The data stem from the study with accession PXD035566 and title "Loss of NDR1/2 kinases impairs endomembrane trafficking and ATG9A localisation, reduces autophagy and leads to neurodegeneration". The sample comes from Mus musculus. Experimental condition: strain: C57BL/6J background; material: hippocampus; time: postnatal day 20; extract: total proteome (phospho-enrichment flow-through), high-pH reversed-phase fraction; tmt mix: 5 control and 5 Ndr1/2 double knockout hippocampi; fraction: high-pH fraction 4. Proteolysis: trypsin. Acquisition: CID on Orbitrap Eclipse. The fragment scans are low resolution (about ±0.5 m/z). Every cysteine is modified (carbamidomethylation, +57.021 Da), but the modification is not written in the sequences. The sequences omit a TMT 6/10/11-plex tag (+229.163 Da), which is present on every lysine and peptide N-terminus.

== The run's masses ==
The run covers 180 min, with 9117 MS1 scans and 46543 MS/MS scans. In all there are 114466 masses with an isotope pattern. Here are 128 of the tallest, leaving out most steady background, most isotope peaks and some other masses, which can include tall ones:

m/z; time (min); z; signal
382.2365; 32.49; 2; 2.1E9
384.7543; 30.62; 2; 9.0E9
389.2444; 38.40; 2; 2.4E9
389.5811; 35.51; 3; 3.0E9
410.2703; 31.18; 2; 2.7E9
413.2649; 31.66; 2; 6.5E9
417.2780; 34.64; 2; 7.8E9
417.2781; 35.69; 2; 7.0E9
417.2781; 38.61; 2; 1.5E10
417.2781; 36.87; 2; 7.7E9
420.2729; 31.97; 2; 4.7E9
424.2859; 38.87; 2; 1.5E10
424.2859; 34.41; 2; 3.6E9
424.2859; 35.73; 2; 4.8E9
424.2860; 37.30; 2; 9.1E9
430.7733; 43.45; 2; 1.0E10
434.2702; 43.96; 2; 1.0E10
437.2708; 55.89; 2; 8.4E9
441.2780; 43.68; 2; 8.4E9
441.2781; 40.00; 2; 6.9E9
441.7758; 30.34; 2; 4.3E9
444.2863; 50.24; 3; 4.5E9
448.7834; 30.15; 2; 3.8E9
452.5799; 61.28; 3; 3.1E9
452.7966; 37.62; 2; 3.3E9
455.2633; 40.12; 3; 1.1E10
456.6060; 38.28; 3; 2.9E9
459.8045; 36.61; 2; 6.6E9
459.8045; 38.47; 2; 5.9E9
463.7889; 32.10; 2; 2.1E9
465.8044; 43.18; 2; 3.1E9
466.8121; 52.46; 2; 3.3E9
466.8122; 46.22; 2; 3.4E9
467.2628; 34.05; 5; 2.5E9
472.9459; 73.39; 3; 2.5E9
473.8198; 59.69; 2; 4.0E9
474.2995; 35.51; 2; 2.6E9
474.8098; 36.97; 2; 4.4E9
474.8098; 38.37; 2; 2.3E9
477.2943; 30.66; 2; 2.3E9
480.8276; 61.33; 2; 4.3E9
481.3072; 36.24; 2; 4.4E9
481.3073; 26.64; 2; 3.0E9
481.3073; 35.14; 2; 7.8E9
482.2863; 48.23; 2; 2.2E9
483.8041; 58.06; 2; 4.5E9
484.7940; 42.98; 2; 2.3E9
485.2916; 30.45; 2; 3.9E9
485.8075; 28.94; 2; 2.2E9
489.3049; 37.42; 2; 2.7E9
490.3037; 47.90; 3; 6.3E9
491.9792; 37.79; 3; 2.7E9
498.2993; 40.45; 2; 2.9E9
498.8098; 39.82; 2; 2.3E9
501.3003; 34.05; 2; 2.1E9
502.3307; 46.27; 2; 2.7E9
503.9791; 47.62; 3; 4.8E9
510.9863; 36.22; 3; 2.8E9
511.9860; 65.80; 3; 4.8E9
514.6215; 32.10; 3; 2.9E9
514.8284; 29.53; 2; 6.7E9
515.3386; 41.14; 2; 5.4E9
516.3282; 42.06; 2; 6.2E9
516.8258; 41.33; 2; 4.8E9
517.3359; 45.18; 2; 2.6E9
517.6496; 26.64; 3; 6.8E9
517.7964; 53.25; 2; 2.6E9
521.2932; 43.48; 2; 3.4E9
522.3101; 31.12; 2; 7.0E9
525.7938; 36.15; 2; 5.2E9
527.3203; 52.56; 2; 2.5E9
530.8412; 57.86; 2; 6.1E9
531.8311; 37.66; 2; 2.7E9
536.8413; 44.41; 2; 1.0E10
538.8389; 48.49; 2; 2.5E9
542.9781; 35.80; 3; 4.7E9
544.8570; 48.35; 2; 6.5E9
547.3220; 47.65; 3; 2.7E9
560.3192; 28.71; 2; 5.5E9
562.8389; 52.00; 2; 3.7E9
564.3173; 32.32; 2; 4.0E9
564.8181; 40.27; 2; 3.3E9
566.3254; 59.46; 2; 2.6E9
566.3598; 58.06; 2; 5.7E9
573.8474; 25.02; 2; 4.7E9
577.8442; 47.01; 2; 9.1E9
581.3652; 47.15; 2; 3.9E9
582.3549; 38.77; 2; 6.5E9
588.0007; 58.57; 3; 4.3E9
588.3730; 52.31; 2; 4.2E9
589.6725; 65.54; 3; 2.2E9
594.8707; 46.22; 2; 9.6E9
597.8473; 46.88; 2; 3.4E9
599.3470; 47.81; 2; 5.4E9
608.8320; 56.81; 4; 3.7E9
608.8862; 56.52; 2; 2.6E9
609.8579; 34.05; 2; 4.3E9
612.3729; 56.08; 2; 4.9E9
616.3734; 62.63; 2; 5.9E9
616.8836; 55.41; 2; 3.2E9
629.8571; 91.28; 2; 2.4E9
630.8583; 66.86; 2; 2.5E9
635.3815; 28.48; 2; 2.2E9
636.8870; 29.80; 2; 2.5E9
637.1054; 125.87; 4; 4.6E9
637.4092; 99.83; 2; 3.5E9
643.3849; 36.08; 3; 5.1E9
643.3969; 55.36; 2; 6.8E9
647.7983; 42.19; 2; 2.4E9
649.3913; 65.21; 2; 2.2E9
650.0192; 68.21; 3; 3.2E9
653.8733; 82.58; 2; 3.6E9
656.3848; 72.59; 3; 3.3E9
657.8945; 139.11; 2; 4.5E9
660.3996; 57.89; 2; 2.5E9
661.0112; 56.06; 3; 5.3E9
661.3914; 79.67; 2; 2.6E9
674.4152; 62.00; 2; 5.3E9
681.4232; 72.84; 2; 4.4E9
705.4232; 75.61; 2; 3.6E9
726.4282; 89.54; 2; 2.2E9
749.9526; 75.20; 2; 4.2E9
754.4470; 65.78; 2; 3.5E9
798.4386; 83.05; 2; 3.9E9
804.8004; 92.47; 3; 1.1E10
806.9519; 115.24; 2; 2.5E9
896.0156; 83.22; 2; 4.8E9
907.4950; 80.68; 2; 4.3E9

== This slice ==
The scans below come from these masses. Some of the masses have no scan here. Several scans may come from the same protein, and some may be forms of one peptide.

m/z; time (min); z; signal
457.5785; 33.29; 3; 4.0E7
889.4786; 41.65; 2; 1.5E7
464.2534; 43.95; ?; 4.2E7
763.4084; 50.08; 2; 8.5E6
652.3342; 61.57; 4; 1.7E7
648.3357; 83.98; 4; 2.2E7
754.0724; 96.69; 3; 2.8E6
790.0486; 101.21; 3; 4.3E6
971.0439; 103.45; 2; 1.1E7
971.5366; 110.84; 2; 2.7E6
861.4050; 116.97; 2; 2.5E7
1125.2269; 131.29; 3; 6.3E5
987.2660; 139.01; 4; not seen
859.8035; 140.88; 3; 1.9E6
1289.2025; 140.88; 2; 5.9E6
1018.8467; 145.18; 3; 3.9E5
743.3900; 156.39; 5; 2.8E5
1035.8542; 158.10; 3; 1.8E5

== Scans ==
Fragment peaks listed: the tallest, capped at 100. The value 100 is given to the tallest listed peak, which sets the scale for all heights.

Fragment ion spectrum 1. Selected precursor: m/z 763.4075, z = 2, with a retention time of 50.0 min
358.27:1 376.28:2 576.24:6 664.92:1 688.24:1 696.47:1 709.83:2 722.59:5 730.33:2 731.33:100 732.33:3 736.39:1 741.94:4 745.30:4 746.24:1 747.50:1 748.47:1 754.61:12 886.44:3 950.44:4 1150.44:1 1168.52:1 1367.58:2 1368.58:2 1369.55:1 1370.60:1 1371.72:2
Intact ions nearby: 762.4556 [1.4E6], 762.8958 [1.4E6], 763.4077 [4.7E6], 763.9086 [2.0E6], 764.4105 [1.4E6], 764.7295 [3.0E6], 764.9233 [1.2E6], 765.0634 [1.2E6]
Assignment: QW[+31.9898]ANLM[+15.9949]EK (prob. 0.40)
Peak assignments: 376.28 y1 | 576.24 b2 | 754.61 prec-H2O^2 | 950.44 y6

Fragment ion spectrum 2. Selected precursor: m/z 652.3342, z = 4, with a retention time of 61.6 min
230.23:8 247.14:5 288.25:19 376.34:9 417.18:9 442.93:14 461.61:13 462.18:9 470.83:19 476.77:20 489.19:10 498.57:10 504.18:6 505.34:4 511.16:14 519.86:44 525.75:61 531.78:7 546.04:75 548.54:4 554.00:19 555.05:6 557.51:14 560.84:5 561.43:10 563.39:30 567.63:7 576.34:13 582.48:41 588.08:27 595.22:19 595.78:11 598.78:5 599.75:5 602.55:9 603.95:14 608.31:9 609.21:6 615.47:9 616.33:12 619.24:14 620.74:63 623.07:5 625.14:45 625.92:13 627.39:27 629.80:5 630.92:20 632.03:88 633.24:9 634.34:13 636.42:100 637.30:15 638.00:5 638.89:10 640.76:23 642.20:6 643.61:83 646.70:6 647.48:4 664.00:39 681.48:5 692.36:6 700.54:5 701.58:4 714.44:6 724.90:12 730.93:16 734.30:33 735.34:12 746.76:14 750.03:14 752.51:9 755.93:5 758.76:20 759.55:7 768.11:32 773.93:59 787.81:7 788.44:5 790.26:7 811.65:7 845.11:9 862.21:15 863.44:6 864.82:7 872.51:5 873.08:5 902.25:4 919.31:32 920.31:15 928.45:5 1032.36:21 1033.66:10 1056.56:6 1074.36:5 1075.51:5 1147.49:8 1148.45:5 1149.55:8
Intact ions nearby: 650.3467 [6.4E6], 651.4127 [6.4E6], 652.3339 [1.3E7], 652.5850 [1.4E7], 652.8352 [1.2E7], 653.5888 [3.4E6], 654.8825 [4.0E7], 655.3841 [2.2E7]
Assignment: LGQYRNEVHTM[+15.9949]LGQSTEEIR (prob. 0.99)
Peak assignments: 288.25 y2 | 417.18 y3 | 476.77 b10^3 | 511.16 b3-NH3 | 525.75 b11^3 | 546.04 y4 | 563.39 b12^3 | 582.48 b13^3 | 595.22 b8^2 | 625.14 b14^3 | 640.76 y11^2 | 664.00 b9^2 | 714.44 b10^2 | 734.30 y6 | 735.34 y6+i | 758.76 y13^2 | 773.93 b18^3 | 787.81 b11^2 | 862.21 y7 | 873.08 b13^2 | 919.31 y8 | 920.31 y8+i | 1032.36 y9

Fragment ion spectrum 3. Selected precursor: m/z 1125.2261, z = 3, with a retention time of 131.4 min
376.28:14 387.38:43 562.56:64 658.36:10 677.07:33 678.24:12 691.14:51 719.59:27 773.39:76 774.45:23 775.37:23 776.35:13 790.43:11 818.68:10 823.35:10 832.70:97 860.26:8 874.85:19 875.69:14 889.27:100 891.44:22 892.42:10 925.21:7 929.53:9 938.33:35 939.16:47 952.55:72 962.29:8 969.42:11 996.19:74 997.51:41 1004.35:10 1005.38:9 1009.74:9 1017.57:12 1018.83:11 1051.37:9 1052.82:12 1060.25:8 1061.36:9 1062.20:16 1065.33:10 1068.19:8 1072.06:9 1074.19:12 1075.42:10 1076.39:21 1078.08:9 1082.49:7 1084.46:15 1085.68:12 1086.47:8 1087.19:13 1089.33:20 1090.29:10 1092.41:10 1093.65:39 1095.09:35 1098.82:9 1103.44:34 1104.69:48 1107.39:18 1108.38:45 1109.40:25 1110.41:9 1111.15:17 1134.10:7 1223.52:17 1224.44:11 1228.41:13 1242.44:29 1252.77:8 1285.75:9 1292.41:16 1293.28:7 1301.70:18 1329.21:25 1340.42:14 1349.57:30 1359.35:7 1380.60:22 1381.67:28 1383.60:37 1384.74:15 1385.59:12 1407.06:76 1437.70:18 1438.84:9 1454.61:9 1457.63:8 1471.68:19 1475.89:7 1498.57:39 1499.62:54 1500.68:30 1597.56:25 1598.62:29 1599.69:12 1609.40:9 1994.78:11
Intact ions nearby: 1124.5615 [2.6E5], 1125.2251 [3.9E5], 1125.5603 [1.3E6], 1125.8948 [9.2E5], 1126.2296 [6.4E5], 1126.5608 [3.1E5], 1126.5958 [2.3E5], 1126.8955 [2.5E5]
Assignment: KADPFSFEGPEIVDCDGCTIDWK (prob. 0.99)
Peak assignments: 376.28 y1 | 387.38 b3^2 | 562.56 y2 | 658.36 b2 | 677.07 y3 | 678.24 y3+i | 691.14 b8^2 | 719.59 b9^2 | 773.39 b3 | 774.45 b3+i | 790.43 y4 | 823.35 b11-H2O^2 | 832.70 b11^2 | 889.27 b12^2 | 891.44 y5 | 892.42 y5+i | 929.53 b13-H2O^2 | 938.33 b13^2 | 969.42 y14^2 | 996.19 b14^2 | 997.51 y15^2 | 1017.57 b5 | 1051.37 y6 | 1062.20 y16^2 | 1104.69 b6 | 1108.38 y7 | 1109.40 y7+i | 1223.52 y8 | 1224.44 y8+i | 1242.44 b18^2 | 1252.77 y19^2 | 1349.57 b20^2 | 1380.60 b8 | 1383.60 y9 | 1384.74 y9+i | 1407.06 b21^2 | 1437.70 b9 | 1438.84 b9+i | 1498.57 y10 | 1499.62 b22^2 | 1597.56 y11 | 1598.62 y11+i

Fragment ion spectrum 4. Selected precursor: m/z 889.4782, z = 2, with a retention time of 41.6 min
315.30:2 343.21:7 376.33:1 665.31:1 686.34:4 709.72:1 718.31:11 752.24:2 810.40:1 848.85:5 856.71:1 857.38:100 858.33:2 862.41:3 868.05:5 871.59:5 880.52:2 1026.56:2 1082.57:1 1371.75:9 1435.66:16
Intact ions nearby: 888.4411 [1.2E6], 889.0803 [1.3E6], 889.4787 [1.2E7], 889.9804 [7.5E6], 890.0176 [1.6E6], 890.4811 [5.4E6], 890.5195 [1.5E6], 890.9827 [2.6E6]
Assignment: IPQQNSESAM[+15.9949]AK (prob. 0.99)
Peak assignments: 315.30 a1 | 343.21 b1 | 376.33 y1 | 665.31 y4 | 718.31 y11^2 | 810.40 b5 | 1026.56 b7 | 1435.66 y11

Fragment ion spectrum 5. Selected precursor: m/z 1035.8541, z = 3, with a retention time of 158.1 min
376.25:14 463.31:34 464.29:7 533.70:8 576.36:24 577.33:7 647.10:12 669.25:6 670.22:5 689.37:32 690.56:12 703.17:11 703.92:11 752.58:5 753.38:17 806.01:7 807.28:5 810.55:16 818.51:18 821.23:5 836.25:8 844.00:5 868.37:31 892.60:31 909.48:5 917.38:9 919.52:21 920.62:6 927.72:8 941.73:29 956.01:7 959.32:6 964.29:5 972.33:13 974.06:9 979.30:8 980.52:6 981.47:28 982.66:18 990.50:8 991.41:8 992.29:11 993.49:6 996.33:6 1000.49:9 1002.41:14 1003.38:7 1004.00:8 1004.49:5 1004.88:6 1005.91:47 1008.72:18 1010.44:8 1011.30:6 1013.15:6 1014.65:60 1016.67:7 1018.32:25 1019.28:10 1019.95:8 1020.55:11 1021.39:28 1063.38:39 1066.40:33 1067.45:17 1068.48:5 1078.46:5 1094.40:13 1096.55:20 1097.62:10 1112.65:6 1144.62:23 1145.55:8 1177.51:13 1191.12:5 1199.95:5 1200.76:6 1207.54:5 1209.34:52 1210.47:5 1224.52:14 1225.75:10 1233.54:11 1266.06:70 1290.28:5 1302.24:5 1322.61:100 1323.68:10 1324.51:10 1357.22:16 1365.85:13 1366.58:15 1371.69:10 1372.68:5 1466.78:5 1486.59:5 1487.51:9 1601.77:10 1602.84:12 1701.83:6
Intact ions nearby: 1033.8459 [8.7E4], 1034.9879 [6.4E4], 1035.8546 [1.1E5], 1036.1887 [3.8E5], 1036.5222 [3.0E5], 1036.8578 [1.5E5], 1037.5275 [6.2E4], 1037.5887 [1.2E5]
Assignment: M[+15.9949]YEHLFPELVDDFQDYELISK (prob. 0.99)
Peak assignments: 376.25 y1 | 463.31 y2 | 464.29 y2+i | 533.70 b6^2 | 576.36 y3 | 577.33 y3+i | 647.10 b8^2 | 669.25 b3 | 689.37 y4 | 690.56 y4+i | 753.38 b10^2 | 810.55 b11^2 | 818.51 y5 | 868.37 b12^2 | 919.52 b5 | 920.62 b5+i | 941.73 b13^2 | 972.33 y14^2 | 981.47 y6 | 982.66 y6+i | 1005.91 b14^2 | 1020.55 y15^2 | 1063.38 b15^2 | 1066.40 b6 | 1067.45 b6+i | 1078.46 y7-H2O | 1094.40 y16^2 | 1096.55 y7 | 1097.62 y7+i | 1144.62 b16^2 | 1207.54 y8-NH3 | 1209.34 b17^2 | 1224.52 y8 | 1266.06 b18^2 | 1322.61 b19^2 | 1365.85 b20^2 | 1371.69 y9 | 1372.68 y9+i | 1601.77 y11 | 1602.84 y11+i

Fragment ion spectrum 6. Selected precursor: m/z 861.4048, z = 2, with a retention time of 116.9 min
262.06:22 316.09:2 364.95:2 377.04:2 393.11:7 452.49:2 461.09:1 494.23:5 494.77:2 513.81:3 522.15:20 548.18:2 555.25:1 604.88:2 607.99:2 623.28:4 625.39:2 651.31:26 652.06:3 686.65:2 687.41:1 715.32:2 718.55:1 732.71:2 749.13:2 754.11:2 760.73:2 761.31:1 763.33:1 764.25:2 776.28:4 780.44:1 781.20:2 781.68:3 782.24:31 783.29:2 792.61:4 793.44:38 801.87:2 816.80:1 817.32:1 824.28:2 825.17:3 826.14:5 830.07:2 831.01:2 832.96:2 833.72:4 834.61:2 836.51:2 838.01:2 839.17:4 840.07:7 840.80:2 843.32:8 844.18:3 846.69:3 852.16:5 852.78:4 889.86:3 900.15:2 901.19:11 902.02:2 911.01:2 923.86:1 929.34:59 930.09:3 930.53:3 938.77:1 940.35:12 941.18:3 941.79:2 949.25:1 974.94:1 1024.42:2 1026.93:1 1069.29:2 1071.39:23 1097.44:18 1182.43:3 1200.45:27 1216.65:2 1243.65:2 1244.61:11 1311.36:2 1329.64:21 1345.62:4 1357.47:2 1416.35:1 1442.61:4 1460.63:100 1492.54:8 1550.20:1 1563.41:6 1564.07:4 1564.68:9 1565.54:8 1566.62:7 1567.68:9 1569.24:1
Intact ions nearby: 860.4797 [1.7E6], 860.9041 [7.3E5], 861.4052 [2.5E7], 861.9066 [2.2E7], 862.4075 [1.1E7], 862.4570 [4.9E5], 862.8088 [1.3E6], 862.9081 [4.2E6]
Assignment: YEEMFPAFTDSR (prob. 0.99)
Peak assignments: 262.06 y2 | 393.11 b1 | 494.23 a2 | 522.15 b2 | 623.28 a3 | 651.31 b3 | 776.28 y7-NH3 | 782.24 b4 | 783.29 b4+i | 793.44 y7 | 929.34 b5 | 940.35 y8 | 941.18 y8+i | 1071.39 y9 | 1097.44 b7 | 1182.43 y10-H2O | 1200.45 y10 | 1244.61 b8 | 1329.64 y11 | 1345.62 b9 | 1442.61 b10-H2O | 1460.63 b10

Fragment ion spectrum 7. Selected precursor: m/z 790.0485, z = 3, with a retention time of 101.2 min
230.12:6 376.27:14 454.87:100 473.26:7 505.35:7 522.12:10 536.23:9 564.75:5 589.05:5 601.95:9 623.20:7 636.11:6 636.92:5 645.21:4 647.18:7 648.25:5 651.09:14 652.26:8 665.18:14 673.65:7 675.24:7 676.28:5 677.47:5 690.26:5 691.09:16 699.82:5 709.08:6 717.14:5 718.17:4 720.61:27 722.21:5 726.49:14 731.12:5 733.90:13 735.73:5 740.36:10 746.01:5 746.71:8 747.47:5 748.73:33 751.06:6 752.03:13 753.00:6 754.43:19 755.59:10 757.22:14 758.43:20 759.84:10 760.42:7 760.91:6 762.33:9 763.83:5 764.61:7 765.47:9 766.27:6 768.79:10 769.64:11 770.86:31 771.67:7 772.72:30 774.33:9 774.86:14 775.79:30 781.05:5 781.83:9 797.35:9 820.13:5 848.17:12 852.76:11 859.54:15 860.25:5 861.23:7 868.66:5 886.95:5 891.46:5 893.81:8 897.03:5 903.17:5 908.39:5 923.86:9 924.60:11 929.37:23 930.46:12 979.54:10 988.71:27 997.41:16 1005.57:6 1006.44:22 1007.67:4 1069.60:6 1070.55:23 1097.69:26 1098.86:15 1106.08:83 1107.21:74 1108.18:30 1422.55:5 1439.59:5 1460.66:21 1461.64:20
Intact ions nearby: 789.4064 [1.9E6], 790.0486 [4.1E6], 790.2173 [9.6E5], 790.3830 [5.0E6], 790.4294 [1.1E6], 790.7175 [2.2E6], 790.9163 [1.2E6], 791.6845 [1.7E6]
Against scan 6, the neutral mass is about 646.33 Da heavier. Recurring here: that scan's b2, b5, b7 and b10. Moved by the same mass: that scan's y7 to 1439.59 (y10 here).
Assignment: YEEMFPAFTDSRECK (prob. 0.99)
Peak assignments: 376.27 y1 | 454.87 y5^2 | 522.12 b2 | 536.23 y2 | 665.18 y3 | 720.61 y10^2 | 754.43 a4 | 765.47 b11-H2O^2 | 774.33 b11^2 | 852.76 b12^2 | 859.54 y12^2 | 891.46 y5-NH3 | 923.86 y13^2 | 929.37 b5 | 930.46 b5+i | 979.54 y14-H2O^2 | 988.71 y14^2 | 997.41 b14^2 | 1005.57 y6-H2O | 1006.44 y6-NH3 | 1097.69 b7 | 1098.86 b7+i | 1439.59 y10 | 1460.66 b10 | 1461.64 b10+i

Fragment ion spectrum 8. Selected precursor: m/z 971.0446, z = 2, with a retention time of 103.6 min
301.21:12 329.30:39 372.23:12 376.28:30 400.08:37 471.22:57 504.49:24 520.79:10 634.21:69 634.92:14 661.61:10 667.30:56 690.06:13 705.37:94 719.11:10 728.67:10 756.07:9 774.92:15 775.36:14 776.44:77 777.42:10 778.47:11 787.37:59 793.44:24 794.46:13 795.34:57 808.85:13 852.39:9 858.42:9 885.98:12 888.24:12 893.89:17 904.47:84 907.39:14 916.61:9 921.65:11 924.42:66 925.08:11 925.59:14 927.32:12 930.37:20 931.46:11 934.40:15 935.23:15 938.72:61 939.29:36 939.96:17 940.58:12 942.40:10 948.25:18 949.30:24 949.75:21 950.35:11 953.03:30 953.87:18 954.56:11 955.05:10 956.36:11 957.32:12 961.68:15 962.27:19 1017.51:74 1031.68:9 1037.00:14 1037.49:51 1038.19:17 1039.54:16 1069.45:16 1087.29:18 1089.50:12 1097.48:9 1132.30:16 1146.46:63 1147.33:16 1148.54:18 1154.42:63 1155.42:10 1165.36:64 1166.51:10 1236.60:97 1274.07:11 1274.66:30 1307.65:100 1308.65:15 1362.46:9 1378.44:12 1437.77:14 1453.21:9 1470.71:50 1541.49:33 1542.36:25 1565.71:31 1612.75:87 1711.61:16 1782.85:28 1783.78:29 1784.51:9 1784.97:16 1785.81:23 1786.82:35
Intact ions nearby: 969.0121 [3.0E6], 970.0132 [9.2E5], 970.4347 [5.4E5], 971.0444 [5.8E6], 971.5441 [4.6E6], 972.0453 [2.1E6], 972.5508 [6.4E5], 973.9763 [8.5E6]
Assignment: VAAYAAQLEQYQK (prob. 0.99)
Peak assignments: 301.21 a1 | 329.30 b1 | 372.23 a2 | 376.28 y1 | 400.08 b2 | 471.22 b3 | 634.21 b4 | 667.30 y3 | 705.37 b5 | 776.44 b6 | 777.42 b6+i | 795.34 y4 | 904.47 b7 | 907.39 y5-NH3 | 924.42 y5 | 1017.51 b8 | 1037.49 y6 | 1146.46 b9 | 1147.33 b9+i | 1148.54 y7-NH3 | 1165.36 y7 | 1166.51 y7+i | 1236.60 y8 | 1274.66 b10 | 1307.65 y9 | 1308.65 y9+i | 1437.77 b11 | 1470.71 y10 | 1565.71 b12 | 1612.75 y12

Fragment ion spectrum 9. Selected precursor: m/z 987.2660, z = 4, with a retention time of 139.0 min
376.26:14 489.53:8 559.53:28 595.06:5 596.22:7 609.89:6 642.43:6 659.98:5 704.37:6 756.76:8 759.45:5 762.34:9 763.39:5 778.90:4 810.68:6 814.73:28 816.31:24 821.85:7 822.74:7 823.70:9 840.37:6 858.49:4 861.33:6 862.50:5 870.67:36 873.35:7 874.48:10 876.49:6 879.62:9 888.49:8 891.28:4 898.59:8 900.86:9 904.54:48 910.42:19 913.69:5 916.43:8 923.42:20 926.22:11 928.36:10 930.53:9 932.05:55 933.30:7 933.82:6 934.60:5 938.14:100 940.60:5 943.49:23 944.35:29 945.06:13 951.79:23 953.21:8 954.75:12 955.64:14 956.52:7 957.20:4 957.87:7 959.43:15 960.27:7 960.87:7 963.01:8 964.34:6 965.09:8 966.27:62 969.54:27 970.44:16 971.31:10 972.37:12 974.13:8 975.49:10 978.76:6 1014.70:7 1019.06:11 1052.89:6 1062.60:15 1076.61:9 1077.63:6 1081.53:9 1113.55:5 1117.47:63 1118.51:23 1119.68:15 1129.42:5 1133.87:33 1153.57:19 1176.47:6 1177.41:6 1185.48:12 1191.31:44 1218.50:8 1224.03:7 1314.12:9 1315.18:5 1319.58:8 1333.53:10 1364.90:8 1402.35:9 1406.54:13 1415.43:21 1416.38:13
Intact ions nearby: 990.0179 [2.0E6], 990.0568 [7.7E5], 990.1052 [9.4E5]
Assignment: LIHQNDIIDRVVYDLDNPTYTTPEEGDTLK (prob. 0.99)
Peak assignments: 376.26 y1 | 489.53 y2 | 559.53 y8^2 | 762.34 y5 | 763.39 y5+i | 823.70 b12^2 | 874.48 y6-NH3 | 910.42 b21^3 | 955.64 y15^2 | 1019.06 b15^2 | 1076.61 b16^2 | 1081.53 b26^3 | 1117.47 y8 | 1118.51 y8+i | 1133.87 b17^2 | 1153.57 b28^3 | 1191.31 b29^3 | 1218.50 y9 | 1314.12 b20^2 | 1319.58 y10 | 1364.90 b21^2 | 1415.43 b22^2

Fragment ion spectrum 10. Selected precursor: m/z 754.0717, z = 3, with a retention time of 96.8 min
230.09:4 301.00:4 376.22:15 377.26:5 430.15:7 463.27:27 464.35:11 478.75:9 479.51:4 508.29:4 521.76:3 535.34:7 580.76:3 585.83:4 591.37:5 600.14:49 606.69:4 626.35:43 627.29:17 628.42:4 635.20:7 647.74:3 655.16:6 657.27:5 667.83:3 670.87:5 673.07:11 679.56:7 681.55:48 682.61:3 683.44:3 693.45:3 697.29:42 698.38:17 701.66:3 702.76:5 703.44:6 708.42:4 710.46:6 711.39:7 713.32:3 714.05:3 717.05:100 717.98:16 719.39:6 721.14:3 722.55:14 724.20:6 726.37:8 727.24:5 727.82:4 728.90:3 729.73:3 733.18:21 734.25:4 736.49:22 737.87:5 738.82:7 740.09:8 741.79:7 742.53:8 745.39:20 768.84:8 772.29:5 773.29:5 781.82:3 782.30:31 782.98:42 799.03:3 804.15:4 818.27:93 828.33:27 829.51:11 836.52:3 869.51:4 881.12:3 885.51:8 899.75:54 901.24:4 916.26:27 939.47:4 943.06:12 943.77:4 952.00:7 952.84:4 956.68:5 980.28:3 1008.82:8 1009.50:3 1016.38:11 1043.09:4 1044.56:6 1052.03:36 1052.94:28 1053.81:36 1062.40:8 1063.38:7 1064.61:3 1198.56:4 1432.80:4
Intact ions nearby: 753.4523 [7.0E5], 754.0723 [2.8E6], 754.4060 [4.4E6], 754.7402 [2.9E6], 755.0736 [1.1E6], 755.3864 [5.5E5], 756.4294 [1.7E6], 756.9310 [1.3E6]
Assignment: AELRGAEIEYAMAYSK (prob. 0.98)
Peak assignments: 376.22 y1 | 377.26 y1+i | 430.15 b2 | 463.27 y2 | 464.35 y2+i | 478.75 b7^2 | 535.34 b8^2 | 600.14 b9^2 | 626.35 y3 | 627.29 y3+i | 681.55 b10^2 | 697.29 y4 | 698.38 y4+i | 717.05 b11^2 | 782.30 b12^2 | 818.27 b13^2 | 828.33 y5 | 829.51 y5+i | 899.75 b14^2 | 916.26 y14^2 | 939.47 b7-NH3 | 943.06 b15^2 | 1044.56 y7-H2O | 1062.40 y7 | 1063.38 y7+i | 1198.56 b9 | 1432.80 b11

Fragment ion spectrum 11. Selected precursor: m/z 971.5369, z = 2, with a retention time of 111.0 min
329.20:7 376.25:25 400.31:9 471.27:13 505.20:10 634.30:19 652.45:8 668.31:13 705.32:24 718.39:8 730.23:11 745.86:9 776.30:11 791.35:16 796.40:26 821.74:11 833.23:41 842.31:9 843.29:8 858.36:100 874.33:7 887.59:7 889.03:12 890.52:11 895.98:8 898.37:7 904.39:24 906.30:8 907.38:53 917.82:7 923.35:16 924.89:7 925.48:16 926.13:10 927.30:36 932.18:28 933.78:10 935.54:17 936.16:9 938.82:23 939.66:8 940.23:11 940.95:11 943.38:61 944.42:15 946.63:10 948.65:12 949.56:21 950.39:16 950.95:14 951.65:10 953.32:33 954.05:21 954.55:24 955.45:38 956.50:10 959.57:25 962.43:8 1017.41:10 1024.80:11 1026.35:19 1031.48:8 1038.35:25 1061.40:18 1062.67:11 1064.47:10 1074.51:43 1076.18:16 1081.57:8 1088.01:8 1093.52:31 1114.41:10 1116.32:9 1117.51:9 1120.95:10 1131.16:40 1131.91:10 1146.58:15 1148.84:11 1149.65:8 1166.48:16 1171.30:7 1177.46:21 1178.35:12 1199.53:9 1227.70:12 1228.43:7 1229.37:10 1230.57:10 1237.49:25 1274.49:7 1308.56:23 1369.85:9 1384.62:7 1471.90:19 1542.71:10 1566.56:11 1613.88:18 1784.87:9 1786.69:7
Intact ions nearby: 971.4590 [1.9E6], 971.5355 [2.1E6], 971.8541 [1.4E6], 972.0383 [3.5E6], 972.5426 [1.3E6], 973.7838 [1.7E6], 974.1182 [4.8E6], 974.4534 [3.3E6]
Against scan 8, the neutral mass is about 0.98 Da heavier. Recurring here: scan 8's b4, b5, b6, b7, b8, b9, b10 and y1.
Assignment: VAAYAAQLEQYQ[+0.9840]K (prob. 0.99)
Peak assignments: 329.20 b1 | 376.25 y1 | 400.31 b2 | 471.27 b3 | 505.20 y2 | 634.30 b4 | 668.31 y3 | 705.32 b5 | 776.30 b6 | 796.40 y4 | 887.59 b7-NH3 | 904.39 b7 | 907.38 y5-H2O | 925.48 y5 | 962.43 prec-H2O^2 | 1017.41 b8 | 1038.35 y6 | 1146.58 b9 | 1166.48 y7 | 1237.49 y8 | 1274.49 b10 | 1308.56 y9 | 1471.90 y10 | 1542.71 y11 | 1566.56 b12 | 1613.88 y12

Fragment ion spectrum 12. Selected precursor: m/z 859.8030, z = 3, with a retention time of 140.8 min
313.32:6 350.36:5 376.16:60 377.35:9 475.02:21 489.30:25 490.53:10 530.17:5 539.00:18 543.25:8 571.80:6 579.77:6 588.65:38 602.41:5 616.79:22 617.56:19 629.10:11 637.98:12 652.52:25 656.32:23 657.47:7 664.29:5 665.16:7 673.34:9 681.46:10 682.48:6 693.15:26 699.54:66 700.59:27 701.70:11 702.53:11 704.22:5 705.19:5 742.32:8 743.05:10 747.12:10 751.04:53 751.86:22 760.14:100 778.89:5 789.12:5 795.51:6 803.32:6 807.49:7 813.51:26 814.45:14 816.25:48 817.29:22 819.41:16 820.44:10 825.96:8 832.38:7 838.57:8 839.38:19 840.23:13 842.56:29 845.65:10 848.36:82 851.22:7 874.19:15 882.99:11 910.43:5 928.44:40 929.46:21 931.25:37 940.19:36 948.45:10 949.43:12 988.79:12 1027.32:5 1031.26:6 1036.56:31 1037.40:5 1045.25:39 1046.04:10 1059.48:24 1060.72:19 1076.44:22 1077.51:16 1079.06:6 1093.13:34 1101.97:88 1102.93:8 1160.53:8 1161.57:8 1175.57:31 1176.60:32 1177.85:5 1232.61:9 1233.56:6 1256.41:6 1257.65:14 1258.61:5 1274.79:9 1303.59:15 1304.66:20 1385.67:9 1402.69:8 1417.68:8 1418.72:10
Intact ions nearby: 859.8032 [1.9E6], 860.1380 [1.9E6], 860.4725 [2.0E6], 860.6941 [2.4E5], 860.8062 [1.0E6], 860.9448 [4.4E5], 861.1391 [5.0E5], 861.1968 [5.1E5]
Assignment: AIEIYEQVGANTMDNPLLK (prob. 0.99)
Peak assignments: 350.36 y4^2 | 376.16 y1 | 377.35 y1+i | 489.30 y2 | 543.25 b3 | 602.41 y3 | 616.79 b9^2 | 637.98 y9^2 | 652.52 b10^2 | 656.32 b4 | 657.47 b4+i | 664.29 y10-H2O^2 | 673.34 y10^2 | 699.54 y4 | 700.59 y4+i | 751.04 b12-H2O^2 or y12^2 | 760.14 b12^2 | 795.51 y5-H2O | 813.51 y5 | 814.45 y5+i | 816.25 b13-H2O^2 | 819.41 b5 | 820.44 b5+i | 882.99 b14^2 | 910.43 y6-H2O | 928.44 y6 | 929.46 y6+i | 940.19 b15^2 | 948.45 b6 | 1045.25 b17^2 | 1059.48 y7 | 1076.44 b7 | 1077.51 b7+i | 1101.97 b18^2 | 1160.53 y8 | 1175.57 b8 | 1232.61 b9 | 1233.56 b9+i | 1303.59 b10 | 1385.67 y11-NH3 | 1402.69 y11 | 1417.68 b11

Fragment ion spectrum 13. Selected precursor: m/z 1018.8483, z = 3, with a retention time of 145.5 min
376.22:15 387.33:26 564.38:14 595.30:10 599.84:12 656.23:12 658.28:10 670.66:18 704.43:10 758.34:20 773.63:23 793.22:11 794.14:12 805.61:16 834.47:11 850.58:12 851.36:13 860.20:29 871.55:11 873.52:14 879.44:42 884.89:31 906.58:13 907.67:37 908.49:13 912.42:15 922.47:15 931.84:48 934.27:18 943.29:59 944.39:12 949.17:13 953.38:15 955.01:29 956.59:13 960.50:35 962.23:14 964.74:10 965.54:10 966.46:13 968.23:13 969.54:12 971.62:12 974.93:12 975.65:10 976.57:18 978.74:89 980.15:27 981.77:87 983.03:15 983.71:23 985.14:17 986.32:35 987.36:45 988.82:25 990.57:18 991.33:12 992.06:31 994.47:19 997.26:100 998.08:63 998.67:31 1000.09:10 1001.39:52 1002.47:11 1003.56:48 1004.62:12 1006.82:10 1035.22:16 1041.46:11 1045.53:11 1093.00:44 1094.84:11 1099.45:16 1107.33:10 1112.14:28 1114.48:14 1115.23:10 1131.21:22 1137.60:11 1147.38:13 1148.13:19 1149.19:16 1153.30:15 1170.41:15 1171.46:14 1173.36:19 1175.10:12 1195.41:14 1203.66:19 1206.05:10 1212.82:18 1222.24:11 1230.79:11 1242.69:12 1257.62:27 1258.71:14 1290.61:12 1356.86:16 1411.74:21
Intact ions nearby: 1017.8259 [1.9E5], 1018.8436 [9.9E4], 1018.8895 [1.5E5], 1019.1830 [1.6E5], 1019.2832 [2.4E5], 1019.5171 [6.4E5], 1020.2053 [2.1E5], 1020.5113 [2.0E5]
Assignment: KADPQEAINCLN[+0.9840]AAIDIYTDM[+15.9949]GR (prob. 0.50); else KADPQEAIN[+0.9840]CLNAAIDIYTDM[+15.9949]GR (prob. 0.45)
Peak assignments, taking the likeliest candidate: 387.33 b3^2 | 564.38 b6^2 | 595.30 y5 | 758.34 y6 | 773.63 b3 | 871.55 y7 | 907.67 b12^2 | 943.29 b13^2 | 964.74 y17^2 | 978.74 b14^2 | 986.32 y8 | 998.67 b5 | 1035.22 b15^2 | 1093.00 y19^2 or b16^2 | 1099.45 y9 | 1170.41 y10 | 1171.46 y10+i | 1230.79 b18^2

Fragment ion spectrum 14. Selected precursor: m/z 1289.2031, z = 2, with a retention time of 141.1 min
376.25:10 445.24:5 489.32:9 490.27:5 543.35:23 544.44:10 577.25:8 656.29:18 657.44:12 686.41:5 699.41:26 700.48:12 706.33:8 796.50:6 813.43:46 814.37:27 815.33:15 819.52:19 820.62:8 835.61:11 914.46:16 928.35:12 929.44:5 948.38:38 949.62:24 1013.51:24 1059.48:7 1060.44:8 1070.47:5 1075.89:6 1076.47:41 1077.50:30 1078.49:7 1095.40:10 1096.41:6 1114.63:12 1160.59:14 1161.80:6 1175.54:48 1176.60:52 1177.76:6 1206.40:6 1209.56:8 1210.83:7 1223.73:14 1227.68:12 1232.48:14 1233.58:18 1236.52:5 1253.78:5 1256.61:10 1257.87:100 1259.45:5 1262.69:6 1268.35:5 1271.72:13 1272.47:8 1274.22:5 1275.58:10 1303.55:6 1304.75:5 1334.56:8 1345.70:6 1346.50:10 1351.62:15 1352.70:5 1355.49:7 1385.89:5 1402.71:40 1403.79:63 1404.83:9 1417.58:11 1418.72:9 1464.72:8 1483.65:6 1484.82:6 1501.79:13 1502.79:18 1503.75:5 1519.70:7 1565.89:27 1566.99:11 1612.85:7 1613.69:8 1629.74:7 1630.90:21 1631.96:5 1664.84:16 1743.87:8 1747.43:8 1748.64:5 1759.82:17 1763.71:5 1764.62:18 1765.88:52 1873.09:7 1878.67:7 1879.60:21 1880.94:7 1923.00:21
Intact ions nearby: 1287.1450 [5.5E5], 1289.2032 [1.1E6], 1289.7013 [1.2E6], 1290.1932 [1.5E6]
The same neutral mass as scan 12, at another charge and at about the same time. Recurring here: scan 12's b11, y1, y2, y4, y5, y6, y8 and y11.
Assignment: AIEIYEQVGANTMDNPLLK (prob. 0.99)
Peak assignments: 376.25 y1 | 489.32 y2 | 543.35 b3 | 544.44 b3+i | 656.29 b4 | 699.41 y4 | 700.48 y4+i | 796.50 y5-NH3 | 813.43 y5 | 814.37 y5+i | 819.52 b5 | 820.62 b5+i | 928.35 y6 | 929.44 y6+i | 948.38 b6 | 1076.47 b7 | 1077.50 b7+i | 1160.59 y8 | 1175.54 b8 | 1232.48 b9 | 1256.61 y9-H2O | 1275.58 a10 | 1303.55 b10 | 1345.70 y10 | 1402.71 y11 | 1417.58 b11 | 1418.72 b11+i | 1483.65 y12-H2O | 1501.79 y12 | 1612.85 y13-NH3 | 1613.69 y13-NH3+i | 1629.74 y13 | 1764.62 b14 | 1878.67 b15

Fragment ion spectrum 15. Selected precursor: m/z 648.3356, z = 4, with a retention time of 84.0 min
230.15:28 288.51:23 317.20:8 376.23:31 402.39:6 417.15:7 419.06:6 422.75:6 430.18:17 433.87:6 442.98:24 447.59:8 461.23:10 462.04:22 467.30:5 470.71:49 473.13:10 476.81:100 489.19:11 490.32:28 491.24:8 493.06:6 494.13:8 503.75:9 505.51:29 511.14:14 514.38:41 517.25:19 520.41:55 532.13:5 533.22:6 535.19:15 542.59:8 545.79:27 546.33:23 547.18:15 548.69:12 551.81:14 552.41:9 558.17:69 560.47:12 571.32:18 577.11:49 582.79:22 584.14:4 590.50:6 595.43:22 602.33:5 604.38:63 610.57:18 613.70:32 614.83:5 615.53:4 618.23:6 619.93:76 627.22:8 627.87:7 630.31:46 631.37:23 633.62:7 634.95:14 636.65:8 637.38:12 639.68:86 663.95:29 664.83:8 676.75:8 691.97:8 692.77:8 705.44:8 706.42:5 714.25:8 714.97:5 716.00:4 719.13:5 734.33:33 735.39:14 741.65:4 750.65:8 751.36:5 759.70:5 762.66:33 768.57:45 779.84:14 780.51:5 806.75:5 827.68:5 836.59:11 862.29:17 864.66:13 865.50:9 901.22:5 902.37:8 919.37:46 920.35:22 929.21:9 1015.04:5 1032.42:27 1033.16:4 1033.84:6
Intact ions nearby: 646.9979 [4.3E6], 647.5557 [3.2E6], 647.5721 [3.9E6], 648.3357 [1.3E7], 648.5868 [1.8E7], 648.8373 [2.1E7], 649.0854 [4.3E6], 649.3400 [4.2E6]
Relative to scan 2, the neutral mass is about 15.99 Da lighter. Recurring here: that scan's b10^2, b10^3, y3, y4, y6, y7, y8 and y9. Moved by the same mass, divided by the ion's charge: that scan's b11^2 to 779.84, b11^3 to 520.41, b12^3 to 558.17, b13^3 to 577.11, b14^3 to 619.93.
Assignment: LGQYRNEVHTMLGQSTEEIR (prob. 0.99)
Peak assignments: 417.15 y3 | 476.81 b10^3 | 520.41 b11^3 | 545.79 b7^2 | 546.33 y4 | 558.17 b12^3 | 577.11 b13^3 | 595.43 b8^2 | 619.93 b14^3 | 663.95 b9^2 | 714.25 b10^2 | 734.33 y6 | 735.39 y6+i | 768.57 b18^3 | 779.84 b11^2 | 836.59 b12^2 | 862.29 y7 | 902.37 y8-NH3 | 919.37 y8 | 920.35 y8+i | 929.21 b14^2 | 1032.42 y9

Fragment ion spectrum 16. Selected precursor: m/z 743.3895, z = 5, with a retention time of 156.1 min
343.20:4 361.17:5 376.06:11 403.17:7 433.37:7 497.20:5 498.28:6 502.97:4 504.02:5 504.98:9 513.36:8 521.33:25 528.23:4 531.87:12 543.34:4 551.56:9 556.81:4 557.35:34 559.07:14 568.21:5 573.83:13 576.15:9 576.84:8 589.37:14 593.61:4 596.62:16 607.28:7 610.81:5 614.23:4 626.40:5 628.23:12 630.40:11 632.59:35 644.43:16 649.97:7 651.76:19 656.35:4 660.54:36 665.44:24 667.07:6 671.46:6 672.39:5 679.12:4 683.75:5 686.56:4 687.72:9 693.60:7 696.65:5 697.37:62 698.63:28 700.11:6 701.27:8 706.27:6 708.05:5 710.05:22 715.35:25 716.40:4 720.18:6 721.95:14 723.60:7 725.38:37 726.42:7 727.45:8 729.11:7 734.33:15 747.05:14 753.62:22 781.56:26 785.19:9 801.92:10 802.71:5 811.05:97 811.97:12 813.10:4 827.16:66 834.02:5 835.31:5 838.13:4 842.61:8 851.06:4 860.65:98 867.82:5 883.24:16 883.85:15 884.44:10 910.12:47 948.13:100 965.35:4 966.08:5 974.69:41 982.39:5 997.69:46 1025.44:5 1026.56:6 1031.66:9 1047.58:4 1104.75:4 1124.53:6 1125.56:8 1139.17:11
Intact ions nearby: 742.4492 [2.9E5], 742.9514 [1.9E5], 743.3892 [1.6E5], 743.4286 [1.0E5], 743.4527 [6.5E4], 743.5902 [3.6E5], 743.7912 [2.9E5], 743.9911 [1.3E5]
Assignment: SLRTEYGDLEVCIEVVDSVQEAIDHIHK (prob. 0.99)
Peak assignments: 376.06 y1 | 513.36 y2 | 531.87 y7^2 | 596.62 y8^2 | 626.40 y3 | 660.54 y9^2 | 697.37 b10^2 | 710.05 y10^2 | 747.05 b11^2 | 753.62 y11^2 | 811.05 y12^2 | 827.16 b12^2 | 860.65 y13^2 | 910.12 y14^2 | 948.13 b14^2 | 974.69 y15^2 | 997.69 b15^2 | 1139.17 b18-H2O^2

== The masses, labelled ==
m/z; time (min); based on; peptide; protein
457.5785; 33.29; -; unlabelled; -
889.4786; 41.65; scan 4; IPQQNSESAM[+15.9949]AK; Paip1
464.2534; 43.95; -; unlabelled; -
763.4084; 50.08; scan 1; QW[+31.9898]ANLM[+15.9949]EK (only a guess); Apoe, if the peptide is right
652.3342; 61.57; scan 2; LGQYRNEVHTM[+15.9949]LGQSTEEIR; Apoe
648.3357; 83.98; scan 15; LGQYRNEVHTMLGQSTEEIR; Apoe
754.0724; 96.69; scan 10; AELRGAEIEYAMAYSK; Mydgf
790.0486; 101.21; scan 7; YEEMFPAFTDSRECK; Napb
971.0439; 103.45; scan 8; VAAYAAQLEQYQK; Napb
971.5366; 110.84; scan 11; VAAYAAQLEQYQ[+0.9840]K; Napb
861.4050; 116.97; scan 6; YEEMFPAFTDSR; Napb
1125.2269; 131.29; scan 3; KADPFSFEGPEIVDCDGCTIDWK; Nap1l4
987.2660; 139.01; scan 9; LIHQNDIIDRVVYDLDNPTYTTPEEGDTLK; Agtpbp1
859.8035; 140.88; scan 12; AIEIYEQVGANTMDNPLLK; Napb
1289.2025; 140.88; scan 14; AIEIYEQVGANTMDNPLLK; Napb
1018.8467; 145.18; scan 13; KADPQEAINCLN[+0.9840]AAIDIYTDM[+15.9949]GR (site uncertain); Napb
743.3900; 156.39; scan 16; SLRTEYGDLEVCIEVVDSVQEAIDHIHK; Aldh18a1
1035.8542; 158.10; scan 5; M[+15.9949]YEHLFPELVDDFQDYELISK; Agtpbp1

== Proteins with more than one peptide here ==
- Scans 5 and 9: 2 peptides of Cytosolic carboxypeptidase 1 (Agtpbp1, Q641K1). These scans cover residues 421-441 and 674-703 of its 1218 residues.
- Scans 6, 7, 8, 11, 12, 13 and 14: 5 peptides of Beta-soluble NSF attachment protein (Napb, P28663). These scans cover residues 94-116, 168-199 and 228-242 of its 298 residues.